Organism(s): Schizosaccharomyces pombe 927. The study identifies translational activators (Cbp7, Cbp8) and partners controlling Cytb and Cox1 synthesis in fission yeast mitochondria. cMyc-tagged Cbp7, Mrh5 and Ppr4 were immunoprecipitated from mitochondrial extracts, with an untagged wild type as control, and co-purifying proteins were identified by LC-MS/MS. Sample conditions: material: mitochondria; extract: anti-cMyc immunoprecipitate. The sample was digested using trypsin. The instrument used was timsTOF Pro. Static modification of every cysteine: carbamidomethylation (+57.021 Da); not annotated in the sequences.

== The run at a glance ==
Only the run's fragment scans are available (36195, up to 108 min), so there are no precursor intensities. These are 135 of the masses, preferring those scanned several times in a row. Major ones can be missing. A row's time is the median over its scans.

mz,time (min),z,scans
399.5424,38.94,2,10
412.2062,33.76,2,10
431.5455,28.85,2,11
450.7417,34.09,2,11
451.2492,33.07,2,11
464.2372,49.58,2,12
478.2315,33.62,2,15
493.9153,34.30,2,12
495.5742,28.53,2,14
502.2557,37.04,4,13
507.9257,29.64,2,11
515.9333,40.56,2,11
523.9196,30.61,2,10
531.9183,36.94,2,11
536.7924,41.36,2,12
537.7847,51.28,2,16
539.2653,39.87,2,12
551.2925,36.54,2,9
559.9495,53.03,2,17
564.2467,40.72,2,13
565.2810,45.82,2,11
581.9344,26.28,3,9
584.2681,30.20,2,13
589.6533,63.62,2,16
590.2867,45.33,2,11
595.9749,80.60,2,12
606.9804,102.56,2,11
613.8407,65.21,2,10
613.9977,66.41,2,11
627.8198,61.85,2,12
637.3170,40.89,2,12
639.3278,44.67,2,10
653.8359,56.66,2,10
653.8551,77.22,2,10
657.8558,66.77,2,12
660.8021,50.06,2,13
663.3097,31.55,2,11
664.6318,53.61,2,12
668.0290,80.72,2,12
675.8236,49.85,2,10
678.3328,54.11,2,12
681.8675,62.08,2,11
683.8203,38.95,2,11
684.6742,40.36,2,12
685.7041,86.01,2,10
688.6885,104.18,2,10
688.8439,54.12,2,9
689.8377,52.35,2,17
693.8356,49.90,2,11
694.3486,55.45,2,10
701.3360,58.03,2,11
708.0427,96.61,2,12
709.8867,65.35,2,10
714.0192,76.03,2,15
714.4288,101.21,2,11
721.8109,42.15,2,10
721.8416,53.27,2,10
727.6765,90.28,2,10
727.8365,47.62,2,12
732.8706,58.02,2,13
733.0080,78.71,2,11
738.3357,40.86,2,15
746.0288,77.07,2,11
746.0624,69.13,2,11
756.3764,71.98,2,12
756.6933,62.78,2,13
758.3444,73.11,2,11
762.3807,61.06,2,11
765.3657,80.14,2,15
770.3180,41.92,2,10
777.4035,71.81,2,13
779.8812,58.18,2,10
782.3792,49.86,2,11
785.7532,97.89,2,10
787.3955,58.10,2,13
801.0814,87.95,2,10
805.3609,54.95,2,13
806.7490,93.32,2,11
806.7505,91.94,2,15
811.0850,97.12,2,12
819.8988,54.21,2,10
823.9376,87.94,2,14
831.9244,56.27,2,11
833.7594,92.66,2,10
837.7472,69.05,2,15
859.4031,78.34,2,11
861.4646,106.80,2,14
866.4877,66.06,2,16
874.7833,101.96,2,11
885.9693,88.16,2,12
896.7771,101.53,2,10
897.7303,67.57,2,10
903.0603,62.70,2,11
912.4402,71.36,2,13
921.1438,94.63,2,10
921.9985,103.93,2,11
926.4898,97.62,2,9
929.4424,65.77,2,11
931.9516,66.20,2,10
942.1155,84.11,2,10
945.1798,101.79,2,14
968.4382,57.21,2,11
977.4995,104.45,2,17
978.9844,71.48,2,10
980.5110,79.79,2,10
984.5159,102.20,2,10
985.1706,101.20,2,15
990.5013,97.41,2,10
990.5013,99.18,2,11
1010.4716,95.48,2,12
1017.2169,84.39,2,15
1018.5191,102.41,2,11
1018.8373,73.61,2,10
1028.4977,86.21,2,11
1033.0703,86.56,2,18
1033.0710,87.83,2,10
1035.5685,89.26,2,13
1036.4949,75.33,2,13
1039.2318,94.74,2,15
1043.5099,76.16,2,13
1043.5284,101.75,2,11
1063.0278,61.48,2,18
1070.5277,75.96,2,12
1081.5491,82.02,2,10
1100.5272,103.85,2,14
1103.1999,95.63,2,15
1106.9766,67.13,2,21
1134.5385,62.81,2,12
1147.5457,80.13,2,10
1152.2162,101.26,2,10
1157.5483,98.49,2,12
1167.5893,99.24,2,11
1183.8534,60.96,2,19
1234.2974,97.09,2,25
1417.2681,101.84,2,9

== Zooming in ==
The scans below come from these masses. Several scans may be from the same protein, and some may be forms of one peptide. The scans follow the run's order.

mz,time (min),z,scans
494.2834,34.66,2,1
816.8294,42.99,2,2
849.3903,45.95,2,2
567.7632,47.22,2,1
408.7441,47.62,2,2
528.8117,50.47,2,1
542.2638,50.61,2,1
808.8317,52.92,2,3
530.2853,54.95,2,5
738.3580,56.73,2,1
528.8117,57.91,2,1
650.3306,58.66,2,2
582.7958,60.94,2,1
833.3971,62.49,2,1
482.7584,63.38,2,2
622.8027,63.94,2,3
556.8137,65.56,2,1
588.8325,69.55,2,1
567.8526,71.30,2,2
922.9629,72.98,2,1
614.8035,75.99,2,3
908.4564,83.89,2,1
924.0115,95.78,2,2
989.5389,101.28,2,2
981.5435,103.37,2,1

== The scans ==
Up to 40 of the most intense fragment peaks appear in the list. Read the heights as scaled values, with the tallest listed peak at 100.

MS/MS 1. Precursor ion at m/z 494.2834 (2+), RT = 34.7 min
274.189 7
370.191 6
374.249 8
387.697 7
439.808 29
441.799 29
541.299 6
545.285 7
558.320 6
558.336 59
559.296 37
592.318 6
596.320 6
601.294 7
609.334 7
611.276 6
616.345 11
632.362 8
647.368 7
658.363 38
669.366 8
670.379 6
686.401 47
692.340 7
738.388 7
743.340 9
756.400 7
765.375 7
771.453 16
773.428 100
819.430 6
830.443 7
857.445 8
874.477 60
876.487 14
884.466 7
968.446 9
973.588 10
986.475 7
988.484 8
Putative peptide: ITSQGNLVR (confidence 99%)
Peak identities: 274.189: y2 | 558.336: y5 | 601.294: b6 | 669.366: y6-NH3 | 686.401: y6 | 756.400: y7-NH3 | 773.428: y7 | 857.445: y8-NH3 | 874.477: y8

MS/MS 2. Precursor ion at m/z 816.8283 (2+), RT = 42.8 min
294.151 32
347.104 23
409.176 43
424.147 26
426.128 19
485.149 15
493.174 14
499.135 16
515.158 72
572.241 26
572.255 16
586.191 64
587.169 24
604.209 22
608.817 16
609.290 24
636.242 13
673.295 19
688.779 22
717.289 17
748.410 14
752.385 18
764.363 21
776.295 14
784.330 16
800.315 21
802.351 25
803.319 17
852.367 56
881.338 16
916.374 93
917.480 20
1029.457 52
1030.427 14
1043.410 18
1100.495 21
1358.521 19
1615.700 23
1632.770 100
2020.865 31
Putative peptide: EQCDAIDQTYDM(ox)K (confidence 99%)
Peak identities: 294.151: y2 | 347.104: int(CDA) | 409.176: y3 | 515.158: b4-H2O | 572.241: y4 | 586.191: b5-H2O | 604.209: b5 | 609.290: y5-CH4SO | 673.295: y5 | 717.289: b6 | 916.374: y7 | 1029.457: y8 | 1043.410: b9-H2O | 1100.495: y9 | 1358.521: y11-NH3

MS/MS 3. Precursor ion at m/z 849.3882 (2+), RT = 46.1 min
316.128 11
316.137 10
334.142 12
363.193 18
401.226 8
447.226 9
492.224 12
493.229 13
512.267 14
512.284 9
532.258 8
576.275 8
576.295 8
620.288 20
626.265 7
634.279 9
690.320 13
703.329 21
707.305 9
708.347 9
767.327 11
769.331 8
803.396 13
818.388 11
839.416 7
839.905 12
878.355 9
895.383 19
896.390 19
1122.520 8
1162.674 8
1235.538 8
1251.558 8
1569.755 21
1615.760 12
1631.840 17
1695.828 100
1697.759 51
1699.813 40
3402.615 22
Putative peptide: VM(ox)SIENIQM(ox)QESEK (confidence 99%)
Peak identities: 316.137: b3-H2O | 334.142: b3 | 363.193: y3 | 447.226: b4 | 492.224: y4 | 576.275: b5 | 620.288: y5 | 690.320: b6 | 703.329: y6-CH4SO | 767.327: y6 | 803.396: b7 | 878.355: y7-NH3 | 895.383: y7 | 896.390: y7 iso1 | 1122.520: y9 | 1251.558: y10

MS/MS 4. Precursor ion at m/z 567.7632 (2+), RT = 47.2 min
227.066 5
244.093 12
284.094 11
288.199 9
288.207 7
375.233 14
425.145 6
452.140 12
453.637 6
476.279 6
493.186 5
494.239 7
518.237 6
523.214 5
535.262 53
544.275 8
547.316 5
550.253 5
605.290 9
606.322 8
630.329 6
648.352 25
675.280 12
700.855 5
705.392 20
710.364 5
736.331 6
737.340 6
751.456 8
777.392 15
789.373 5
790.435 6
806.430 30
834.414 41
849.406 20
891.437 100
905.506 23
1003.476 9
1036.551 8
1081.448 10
Putative peptide: DQGGELCSLR (confidence 99%)
Peak identities: 227.066: b2-NH3 | 244.093: b2 | 288.199: y2 | 375.233: y3 | 518.237: y4-NH3 | 535.262: y4 | 630.329: y5-H2O | 648.352: y5 | 777.392: y6 | 834.414: y7 | 891.437: y8
Likely interfering peptide: VMVTTGGTTLR/2 at m/z 568.31, with 547.316: y5 | 705.392: y7 | 905.506: y9 | 1036.551: y10

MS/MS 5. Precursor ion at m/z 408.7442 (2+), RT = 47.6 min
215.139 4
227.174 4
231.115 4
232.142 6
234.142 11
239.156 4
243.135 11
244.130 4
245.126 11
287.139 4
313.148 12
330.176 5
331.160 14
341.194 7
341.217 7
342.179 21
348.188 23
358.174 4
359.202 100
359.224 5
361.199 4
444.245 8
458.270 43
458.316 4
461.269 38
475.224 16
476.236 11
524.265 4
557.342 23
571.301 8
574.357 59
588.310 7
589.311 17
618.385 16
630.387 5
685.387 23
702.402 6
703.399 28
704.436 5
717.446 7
Putative peptide: LEILNSK (confidence 99%)
Peak identities: 215.139: a2 | 234.142: y2 | 243.135: b2 | 330.176: y3-H2O | 331.160: y3-NH3 | 341.217: int(ILN) | 348.188: y3 | 444.245: y4-NH3 | 461.269: y4 | 574.357: y5 | 685.387: y6-H2O | 703.399: y6

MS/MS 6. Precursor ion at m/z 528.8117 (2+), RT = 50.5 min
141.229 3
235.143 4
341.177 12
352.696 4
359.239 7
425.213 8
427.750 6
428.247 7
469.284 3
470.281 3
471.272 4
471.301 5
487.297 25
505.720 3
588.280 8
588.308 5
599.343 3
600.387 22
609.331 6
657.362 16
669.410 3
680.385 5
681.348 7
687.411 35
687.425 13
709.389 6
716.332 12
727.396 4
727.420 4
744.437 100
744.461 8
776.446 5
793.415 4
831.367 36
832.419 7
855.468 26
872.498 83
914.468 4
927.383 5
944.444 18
Putative peptide: AIQGSIQLAR (confidence 99%)
Peak identities: 359.239: y3 | 427.750: y8-H2O++ | 469.284: y4-H2O | 470.281: y4-NH3 | 487.297: y4 | 600.387: y5 | 669.410: y6-H2O | 680.385: b7-H2O | 681.348: b7-NH3 | 687.411: y6 | 727.420: y7-NH3 | 744.437: y7 | 855.468: y8-NH3 | 872.498: y8
Likely interfering peptide: ILDQYYSR/2 at m/z 529.27, with 425.213: y3 | 588.280: y4 | 716.332: y5 | 831.367: y6 | 944.444: y7

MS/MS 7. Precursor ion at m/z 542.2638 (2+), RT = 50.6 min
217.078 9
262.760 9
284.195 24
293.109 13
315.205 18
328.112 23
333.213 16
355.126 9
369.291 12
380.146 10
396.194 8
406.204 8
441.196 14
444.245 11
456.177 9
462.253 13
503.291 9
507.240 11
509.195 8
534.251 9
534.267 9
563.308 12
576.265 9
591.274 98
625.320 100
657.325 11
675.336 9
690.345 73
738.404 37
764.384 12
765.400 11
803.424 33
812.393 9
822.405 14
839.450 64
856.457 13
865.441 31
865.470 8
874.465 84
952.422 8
Putative peptide: DETLYESVK (confidence 99%)
Peak identities: 217.078: a2 | 315.205: y3-H2O | 328.112: b3-H2O | 333.213: y3 | 380.146: int(YES) | 441.196: b4-H2O | 444.245: y4-H2O | 462.253: y4 | 625.320: y5 | 738.404: y6 | 839.450: y7

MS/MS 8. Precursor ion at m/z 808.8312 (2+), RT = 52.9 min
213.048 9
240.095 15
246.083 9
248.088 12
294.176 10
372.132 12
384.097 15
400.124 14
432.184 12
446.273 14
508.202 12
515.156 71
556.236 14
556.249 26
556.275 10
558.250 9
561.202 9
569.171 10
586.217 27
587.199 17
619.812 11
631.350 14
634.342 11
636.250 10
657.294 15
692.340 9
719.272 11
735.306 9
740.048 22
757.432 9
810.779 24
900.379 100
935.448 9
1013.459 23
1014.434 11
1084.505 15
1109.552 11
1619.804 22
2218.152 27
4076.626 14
Relative to scan 2, the neutral mass is about 15.99 Da lighter. Shifted by that mass: that scan's y4 to 556.249, y5 to 657.294, y7 to 900.379, y8 to 1013.459, y9 to 1084.505.
Putative peptide: EQCDAIDQTYDMK (confidence 90%)
Peak identities: 515.156: b4-H2O | 556.249: y4 | 657.294: y5 | 735.306: y12-H2O++ | 900.379: y7 | 1013.459: y8 | 1084.505: y9

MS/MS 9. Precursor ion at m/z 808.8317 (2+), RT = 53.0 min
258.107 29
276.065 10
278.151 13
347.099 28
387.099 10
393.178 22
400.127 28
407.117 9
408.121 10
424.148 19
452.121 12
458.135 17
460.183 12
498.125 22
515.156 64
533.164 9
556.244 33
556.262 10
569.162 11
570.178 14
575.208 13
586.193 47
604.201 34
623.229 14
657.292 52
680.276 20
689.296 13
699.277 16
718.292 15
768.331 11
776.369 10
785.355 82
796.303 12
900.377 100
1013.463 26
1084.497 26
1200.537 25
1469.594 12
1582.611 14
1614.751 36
Same precursor as scan 8 and at about the same time. Recurring here: scan 8's y4, y5, y7, y8 and y9.
Putative peptide: EQCDAIDQTYDMK (confidence 99%)
Peak identities: 258.107: b2 | 276.065: int(CD) | 278.151: y2 | 347.099: int(CDA) | 393.178: y3 | 400.127: b3-H2O | 460.183: int(CDAI) | 515.156: b4-H2O | 533.164: b4 | 556.244: y4 | 586.193: b5-H2O | 604.201: b5 | 657.292: y5 | 680.276: y11++ | 699.277: b6-H2O | 768.331: y6-NH3 | 785.355: y6 | 900.377: y7 | 1013.463: y8 | 1084.497: y9 | 1469.594: y12-H2O

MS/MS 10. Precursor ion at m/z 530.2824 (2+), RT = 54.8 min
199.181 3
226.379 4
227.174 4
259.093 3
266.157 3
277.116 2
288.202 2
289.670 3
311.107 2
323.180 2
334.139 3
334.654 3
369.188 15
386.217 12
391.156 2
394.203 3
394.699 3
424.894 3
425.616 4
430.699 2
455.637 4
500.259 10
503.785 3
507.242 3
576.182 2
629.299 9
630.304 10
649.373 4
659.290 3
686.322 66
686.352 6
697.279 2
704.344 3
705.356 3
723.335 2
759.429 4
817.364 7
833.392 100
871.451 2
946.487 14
Putative peptide: LLFGENPNR (confidence 99%)
Peak identities: 199.181: a2 | 227.174: b2 | 334.139: int(FGE) | 334.654: y6-H2O++ | 369.188: y3-NH3 | 386.217: y3 | 500.259: y4 | 629.299: y5 | 686.322: y6 | 833.392: y7 | 946.487: y8

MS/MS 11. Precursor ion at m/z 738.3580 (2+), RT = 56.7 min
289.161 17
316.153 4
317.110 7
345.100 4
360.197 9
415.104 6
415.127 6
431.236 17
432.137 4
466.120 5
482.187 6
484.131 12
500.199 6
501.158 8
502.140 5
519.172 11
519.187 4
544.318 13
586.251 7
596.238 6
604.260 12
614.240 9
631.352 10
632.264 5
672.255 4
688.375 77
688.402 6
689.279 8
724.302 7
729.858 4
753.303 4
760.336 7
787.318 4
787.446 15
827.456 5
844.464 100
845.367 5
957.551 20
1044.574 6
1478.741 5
Putative peptide: SNDDSIGVGSIAAGGR (confidence 99%)
Peak identities: 289.161: y3 | 316.153: int(DSI) | 317.110: b3 | 360.197: y4 | 415.104: b4-NH3 | 431.236: y5 | 432.137: b4 | 501.158: b5-H2O | 502.140: b5-NH3 | 519.172: b5 | 544.318: y6 | 604.260: a6 | 614.240: b6-H2O | 631.352: y7 | 632.264: b6 | 672.255: b7-NH3 | 688.375: y8 | 689.279: b7 | 729.858: precursor-NH3++ | 787.446: y9 | 844.464: y10 | 845.367: b9 | 957.551: y11 | 1044.574: y12

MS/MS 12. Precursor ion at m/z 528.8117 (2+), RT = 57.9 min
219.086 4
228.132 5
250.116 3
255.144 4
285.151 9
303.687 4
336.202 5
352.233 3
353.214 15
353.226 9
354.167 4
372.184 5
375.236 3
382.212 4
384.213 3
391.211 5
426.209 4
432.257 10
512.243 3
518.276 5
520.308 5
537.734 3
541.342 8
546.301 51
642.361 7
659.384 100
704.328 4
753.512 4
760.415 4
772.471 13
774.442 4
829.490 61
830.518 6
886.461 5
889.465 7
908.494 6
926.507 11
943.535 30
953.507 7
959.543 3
Putative peptide: LNGILNGVTR (confidence 99%)
Peak identities: 228.132: b2 | 375.236: y3 | 432.257: y4 | 546.301: y5 | 642.361: y6-NH3 | 659.384: y6 | 772.471: y7 | 829.490: y8 | 926.507: y9-NH3 | 943.535: y9

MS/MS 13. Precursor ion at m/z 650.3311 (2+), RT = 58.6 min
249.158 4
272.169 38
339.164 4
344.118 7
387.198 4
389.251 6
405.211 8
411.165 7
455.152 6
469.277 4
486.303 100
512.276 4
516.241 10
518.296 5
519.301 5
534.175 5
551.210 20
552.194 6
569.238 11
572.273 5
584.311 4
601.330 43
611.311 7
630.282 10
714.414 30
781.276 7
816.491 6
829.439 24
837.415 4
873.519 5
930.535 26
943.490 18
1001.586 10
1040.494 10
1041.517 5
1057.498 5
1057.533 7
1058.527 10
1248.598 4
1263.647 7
Putative peptide: ELNNDLDPTLR (confidence 99%)
Peak identities: 339.164: b3-H2O | 344.118: int(NND) | 389.251: y3 | 469.277: y4-NH3 | 486.303: y4 | 601.330: y5 | 714.414: y6 | 829.439: y7 | 943.490: y8 | 1040.494: y9-NH3 | 1057.533: y9

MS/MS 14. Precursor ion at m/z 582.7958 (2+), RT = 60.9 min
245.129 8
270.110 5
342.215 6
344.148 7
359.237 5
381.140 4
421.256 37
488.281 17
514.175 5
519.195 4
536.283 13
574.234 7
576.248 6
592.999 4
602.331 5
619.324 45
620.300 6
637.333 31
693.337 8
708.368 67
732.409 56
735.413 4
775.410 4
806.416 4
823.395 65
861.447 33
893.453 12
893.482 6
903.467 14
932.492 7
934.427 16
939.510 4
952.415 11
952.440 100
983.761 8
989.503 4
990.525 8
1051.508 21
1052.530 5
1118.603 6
Putative peptide: LVEDATDFVR (confidence 99%)
Peak identities: 344.148: int(VED) | 421.256: y3 | 536.283: y4 | 619.324: y5-H2O | 620.300: y5-NH3 | 637.333: y5 | 708.368: y6 | 823.395: y7 | 934.427: y8-H2O | 952.440: y8 | 1051.508: y9
Likely interfering peptide: SSGAEIMEAIR/2 at m/z 582.29, with 488.281: y4 | 732.409: y6 | 861.447: y7 | 932.492: y8 | 989.503: y9

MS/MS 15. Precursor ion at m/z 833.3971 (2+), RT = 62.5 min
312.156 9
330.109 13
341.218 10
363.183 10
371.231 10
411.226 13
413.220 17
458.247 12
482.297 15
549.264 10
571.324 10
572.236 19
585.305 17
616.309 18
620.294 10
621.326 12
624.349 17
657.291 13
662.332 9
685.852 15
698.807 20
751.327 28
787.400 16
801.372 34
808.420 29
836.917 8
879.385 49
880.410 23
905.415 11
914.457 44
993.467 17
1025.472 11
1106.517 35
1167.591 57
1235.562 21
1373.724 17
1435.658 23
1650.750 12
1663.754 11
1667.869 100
Putative peptide: VMSIENIQMQESEK (confidence 99%)
Peak identities: 363.183: y3 | 413.220: b4-H2O | 620.294: y5 | 657.291: b6-NH3 | 751.327: y6 | 787.400: b7 | 879.385: y7 | 1106.517: y9 | 1235.562: y10 | 1435.658: y12

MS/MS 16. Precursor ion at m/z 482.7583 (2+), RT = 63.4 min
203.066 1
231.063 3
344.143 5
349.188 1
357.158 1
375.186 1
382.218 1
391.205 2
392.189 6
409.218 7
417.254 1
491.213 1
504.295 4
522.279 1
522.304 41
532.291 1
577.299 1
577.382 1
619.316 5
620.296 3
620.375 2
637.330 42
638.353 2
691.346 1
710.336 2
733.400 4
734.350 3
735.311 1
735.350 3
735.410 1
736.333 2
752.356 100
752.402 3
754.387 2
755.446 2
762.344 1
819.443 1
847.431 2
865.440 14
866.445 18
Putative peptide: VIDDIFSR (confidence 99%)
Peak identities: 344.143: int(IDD) | 391.205: y3-H2O | 392.189: y3-NH3 | 409.218: y3 | 491.213: int(DDIF) | 504.295: y4-H2O | 522.304: y4 | 619.316: y5-H2O | 637.330: y5 | 734.350: y6-H2O | 752.356: y6 | 847.431: y7-H2O | 865.440: y7

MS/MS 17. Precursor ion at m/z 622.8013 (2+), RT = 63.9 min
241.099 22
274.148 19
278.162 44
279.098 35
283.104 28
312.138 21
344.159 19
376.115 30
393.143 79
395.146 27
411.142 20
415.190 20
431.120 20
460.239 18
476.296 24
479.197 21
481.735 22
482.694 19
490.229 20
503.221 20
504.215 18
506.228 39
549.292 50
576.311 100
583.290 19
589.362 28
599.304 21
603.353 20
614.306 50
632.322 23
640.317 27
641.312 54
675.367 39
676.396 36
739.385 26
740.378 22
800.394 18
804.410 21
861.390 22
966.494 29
Putative peptide: YDNLVGM(ox)FAAK (confidence 99%)
Peak identities: 279.098: b2 | 376.115: b3-NH3 | 393.143: b3 | 506.228: b4 | 583.290: y5 | 640.317: y6 | 739.385: y7

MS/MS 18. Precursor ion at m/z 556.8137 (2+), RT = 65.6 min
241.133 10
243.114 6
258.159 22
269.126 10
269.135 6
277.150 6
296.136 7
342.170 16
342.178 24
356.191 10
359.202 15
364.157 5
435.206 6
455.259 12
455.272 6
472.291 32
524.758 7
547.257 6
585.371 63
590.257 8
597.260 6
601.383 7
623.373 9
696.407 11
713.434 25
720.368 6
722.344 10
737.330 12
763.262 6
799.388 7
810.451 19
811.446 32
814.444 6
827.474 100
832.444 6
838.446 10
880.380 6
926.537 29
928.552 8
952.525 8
Putative peptide: WVNQLLPSR (confidence 99%)
Peak identities: 258.159: a2 | 342.178: y3-NH3 | 356.191: int(NQL) | 359.202: y3 | 455.259: y4-NH3 | 472.291: y4 | 585.371: y5 | 696.407: y6-NH3 | 713.434: y6 | 810.451: y7-NH3 | 827.474: y7 | 926.537: y8

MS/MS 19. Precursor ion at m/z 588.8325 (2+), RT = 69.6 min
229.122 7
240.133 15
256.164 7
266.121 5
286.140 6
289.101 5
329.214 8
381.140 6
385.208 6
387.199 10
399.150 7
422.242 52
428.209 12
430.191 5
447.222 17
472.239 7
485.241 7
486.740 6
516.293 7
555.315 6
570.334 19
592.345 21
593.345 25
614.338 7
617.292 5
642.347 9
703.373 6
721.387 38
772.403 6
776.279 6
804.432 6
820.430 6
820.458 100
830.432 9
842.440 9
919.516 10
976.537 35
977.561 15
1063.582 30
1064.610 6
Putative peptide: LSGVVEGIFQK (confidence 99%)
Peak identities: 240.133: b3-H2O | 256.164: int(GVV) | 286.140: int(VEG) | 385.208: int(GVVE) | 422.242: y3 | 447.222: int(EGIF) | 592.345: y5 | 642.347: b7 | 703.373: y6-H2O | 721.387: y6 | 820.458: y7 | 919.516: y8 | 976.537: y9 | 1063.582: y10

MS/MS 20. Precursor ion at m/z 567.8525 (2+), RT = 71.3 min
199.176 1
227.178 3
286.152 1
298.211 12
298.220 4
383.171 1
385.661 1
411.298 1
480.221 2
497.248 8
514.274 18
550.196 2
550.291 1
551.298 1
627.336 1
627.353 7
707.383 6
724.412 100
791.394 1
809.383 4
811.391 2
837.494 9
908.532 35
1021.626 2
Putative peptide: IIALPLPNQR (confidence 99%)
Peak identities: 227.178: b2 | 286.152: y2-NH3 | 298.211: b3 | 411.298: b4 | 497.248: y4-NH3 | 514.274: y4 | 627.353: y5 | 707.383: y6-NH3 | 724.412: y6 | 837.494: y7 | 908.532: y8 | 1021.626: y9

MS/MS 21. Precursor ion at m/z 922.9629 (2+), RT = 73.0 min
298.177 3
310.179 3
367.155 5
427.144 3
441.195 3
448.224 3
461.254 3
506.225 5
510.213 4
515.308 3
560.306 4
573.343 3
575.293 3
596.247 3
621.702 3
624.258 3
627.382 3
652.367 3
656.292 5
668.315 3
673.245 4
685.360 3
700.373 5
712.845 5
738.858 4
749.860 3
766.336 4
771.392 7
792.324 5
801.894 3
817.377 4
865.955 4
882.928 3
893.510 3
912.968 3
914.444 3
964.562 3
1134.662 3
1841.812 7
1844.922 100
Putative peptide: HGWENSVAAGALTGALYK (confidence 90%)
Peak identities: 310.179: y2 | 510.213: b4 | 624.258: b5 | 652.367: y6 | 893.510: y9 | 964.562: y10 | 1134.662: y12

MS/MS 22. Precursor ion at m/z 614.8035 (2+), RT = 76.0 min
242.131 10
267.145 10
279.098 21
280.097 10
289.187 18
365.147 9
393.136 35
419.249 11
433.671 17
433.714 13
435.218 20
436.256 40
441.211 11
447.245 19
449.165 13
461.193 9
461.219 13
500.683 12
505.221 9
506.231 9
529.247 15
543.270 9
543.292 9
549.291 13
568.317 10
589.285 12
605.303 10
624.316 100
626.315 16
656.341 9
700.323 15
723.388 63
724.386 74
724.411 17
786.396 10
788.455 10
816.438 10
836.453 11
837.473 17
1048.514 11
Compared with scan 17, this peptide measures about 16.00 Da lighter. The peaks in common include scan 17's b2, b3 and b4. Moved by the same mass: that scan's y6 to 624.316, y7 to 723.388.
Putative peptide: YDNLVGMFAAK (confidence 99%)
Peak identities: 279.098: b2 | 289.187: y3 | 365.147: a3 | 393.136: b3 | 436.256: y4 | 506.231: b4 | 605.303: b5 | 624.316: y6 | 723.388: y7 | 1048.514: y10-NH3

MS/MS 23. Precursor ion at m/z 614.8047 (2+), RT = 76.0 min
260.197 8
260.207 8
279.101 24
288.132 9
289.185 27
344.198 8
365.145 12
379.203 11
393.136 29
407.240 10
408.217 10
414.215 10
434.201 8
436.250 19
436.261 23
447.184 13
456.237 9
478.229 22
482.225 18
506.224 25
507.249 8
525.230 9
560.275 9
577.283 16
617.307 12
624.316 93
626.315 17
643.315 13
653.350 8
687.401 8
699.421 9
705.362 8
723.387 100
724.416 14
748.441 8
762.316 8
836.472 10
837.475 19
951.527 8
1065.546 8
The same precursor as scan 22 and at about the same time. The peaks in common include scan 22's b2, b3, b4, y3, y4, y6 and y7.
Putative peptide: YDNLVGMFAAK (confidence 99%)
Peak identities: 279.101: b2 | 289.185: y3 | 365.145: a3 | 393.136: b3 | 436.261: y4 | 478.229: a4 | 506.224: b4 | 624.316: y6 | 723.387: y7 | 836.472: y8 | 1065.546: y10

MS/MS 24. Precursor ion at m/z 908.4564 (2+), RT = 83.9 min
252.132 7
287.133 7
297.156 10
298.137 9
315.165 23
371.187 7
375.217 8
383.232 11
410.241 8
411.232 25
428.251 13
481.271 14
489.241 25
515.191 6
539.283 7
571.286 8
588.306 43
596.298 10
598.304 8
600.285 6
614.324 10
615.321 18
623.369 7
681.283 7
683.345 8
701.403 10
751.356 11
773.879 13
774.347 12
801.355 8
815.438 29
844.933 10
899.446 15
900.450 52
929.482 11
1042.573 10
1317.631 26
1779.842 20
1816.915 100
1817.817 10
Putative peptide: QSVLADCLNNIVNAER (confidence 99%)
Peak identities: 287.133: y2-NH3 | 297.156: b3-H2O | 298.137: b3-NH3 | 315.165: b3 | 410.241: b4-H2O | 428.251: b4 | 481.271: b5-H2O | 489.241: y4 | 571.286: y5-NH3 | 588.306: y5 | 596.298: b6-H2O | 614.324: b6 | 701.403: y6 | 774.347: b7 | 815.438: y7 | 899.446: precursor-H2O++ | 929.482: y8 | 1042.573: y9 | 1317.631: y11

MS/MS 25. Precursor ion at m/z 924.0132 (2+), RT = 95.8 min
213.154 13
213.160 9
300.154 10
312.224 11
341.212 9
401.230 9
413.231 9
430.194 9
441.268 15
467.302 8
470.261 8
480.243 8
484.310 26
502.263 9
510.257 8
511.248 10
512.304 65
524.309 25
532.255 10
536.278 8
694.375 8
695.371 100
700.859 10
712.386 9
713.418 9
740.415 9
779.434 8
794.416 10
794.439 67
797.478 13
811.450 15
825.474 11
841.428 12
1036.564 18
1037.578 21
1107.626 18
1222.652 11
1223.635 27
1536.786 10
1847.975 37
Putative peptide: VLVEALDALEVGNYTIK (confidence 99%)
Peak identities: 213.160: b2 | 300.154: int(VEA) | 312.224: b3 | 441.268: b4 | 484.310: a5 | 512.304: b5 | 524.309: y4 | 695.371: y6 | 740.415: b7 | 794.439: y7 | 811.450: b8 | 1036.564: y9 | 1107.626: y10 | 1222.652: y11

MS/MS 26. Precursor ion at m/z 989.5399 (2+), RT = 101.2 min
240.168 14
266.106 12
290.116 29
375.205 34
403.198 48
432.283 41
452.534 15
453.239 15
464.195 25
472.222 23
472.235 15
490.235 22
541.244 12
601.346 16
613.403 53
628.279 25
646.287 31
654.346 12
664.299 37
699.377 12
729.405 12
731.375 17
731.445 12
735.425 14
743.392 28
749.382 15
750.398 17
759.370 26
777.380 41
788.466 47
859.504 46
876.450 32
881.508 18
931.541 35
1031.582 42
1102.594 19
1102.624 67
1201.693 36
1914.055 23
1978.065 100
Putative peptide: AM(ox)AISSSLVATAAGIWTLAK (confidence 99%)
Peak identities: 290.116: b3 | 375.205: a4 | 403.198: b4 | 432.283: y4 | 472.222: b5-H2O | 490.235: b5 | 601.346: y12++ | 646.287: b7-H2O | 664.299: b7 | 731.445: y6 | 749.382: a8 | 759.370: b8-H2O | 777.380: b8 | 788.466: y7 | 859.504: y8 | 876.450: b9 | 1031.582: y10 | 1102.624: y11 | 1201.693: y12 | 1978.065: precursor

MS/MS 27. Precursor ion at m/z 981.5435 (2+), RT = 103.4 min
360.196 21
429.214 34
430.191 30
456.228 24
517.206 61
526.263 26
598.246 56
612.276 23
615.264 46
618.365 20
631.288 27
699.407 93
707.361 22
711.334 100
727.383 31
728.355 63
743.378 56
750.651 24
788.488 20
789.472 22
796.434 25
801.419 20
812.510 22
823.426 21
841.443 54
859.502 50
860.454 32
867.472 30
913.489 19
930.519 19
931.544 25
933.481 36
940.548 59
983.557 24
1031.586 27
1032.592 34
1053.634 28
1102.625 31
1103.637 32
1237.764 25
Relative to scan 26, the neutral mass is about 15.99 Da lighter. Shared peaks include scan 26's y8, y10 and y11. Moved by the same mass: scan 26's b9 to 860.454.
Putative peptide: AMAISSSLVATAAGIWTLAK (confidence 60%)
Peak identities: 456.228: b5-H2O | 618.365: y5 | 743.378: b8-H2O | 859.502: y8 | 860.454: b9 | 1031.586: y10 | 1032.592: y10 iso1 | 1102.625: y11 | 1103.637: y11 iso1

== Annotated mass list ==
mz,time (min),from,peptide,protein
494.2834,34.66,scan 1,ITSQGNLVR,hts1
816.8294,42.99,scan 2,EQCDAIDQTYDM(ox)K,vma4
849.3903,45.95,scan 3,VM(ox)SIENIQM(ox)QESEK,SPAC23H3.12c
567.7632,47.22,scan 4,DQGGELCSLR,hts1
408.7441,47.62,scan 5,LEILNSK,vma4
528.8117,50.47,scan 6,AIQGSIQLAR,SPAC23H3.12c
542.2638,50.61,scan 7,DETLYESVK,rpn2
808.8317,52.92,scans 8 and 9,EQCDAIDQTYDMK,vma4
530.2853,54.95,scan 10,LLFGENPNR,vma4
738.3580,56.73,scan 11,SNDDSIGVGSIAAGGR,hts1
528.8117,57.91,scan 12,LNGILNGVTR,tim23
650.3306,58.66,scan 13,ELNNDLDPTLR,rpn2
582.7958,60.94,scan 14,LVEDATDFVR,rpn2
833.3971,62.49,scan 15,VMSIENIQMQESEK,SPAC23H3.12c
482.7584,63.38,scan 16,VIDDIFSR,vma4
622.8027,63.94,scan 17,YDNLVGM(ox)FAAK,hts1
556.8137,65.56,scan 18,WVNQLLPSR,rps2201
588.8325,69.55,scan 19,LSGVVEGIFQK,rpn2
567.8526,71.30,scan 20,IIALPLPNQR,SPAC23H3.12c
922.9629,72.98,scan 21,HGWENSVAAGALTGALYK,tim23
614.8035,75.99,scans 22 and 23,YDNLVGMFAAK,hts1
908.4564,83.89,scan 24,QSVLADCLNNIVNAER,rps2201
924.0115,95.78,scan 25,VLVEALDALEVGNYTIK,hts1
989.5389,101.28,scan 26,AM(ox)AISSSLVATAAGIWTLAK,tim23
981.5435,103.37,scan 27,AMAISSSLVATAAGIWTLAK (uncertain),"tim23, if the peptide is right"

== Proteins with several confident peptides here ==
- Scans 1, 4, 11, 17, 22, 23 and 25: 5 peptides of Histidine--tRNA ligase, mitochondrial (hts1, O43011). These scans cover residues 37-45, 151-160, 227-243 and 397-423 of its 563 residues.
- Scans 2, 5, 8, 9, 10 and 16: 4 peptides of V-type proton ATPase subunit E (vma4, O13687). These scans cover residues 48-60, 81-87, 90-97 and 215-223 of its 227 residues.
- Scans 3, 6, 15 and 20: 3 peptides of Uncharacterized protein C23H3.12c (SPAC23H3.12c, O13942). These scans cover residues 3-12 and 159-182 of its 226 residues.
- Scans 7, 13, 14 and 19: 4 peptides of 26S proteasome regulatory subunit rpn2 (rpn2, O74762). These scans cover residues 138-148, 473-481, 552-562 and 658-667 of its 965 residues.
- Scans 12, 21 and 26: 3 peptides of Mitochondrial import inner membrane translocase subunit tim23 (tim23, Q9USM7). These scans cover residues 120-129, 159-176 and 183-202 of its 210 residues. Scan 27 may belong here too.
- Scans 18 and 24: 2 peptides of Small ribosomal subunit protein uS8A (rps2201, P0CT58). These scans cover residues 4-19 and 89-97 of its 130 residues.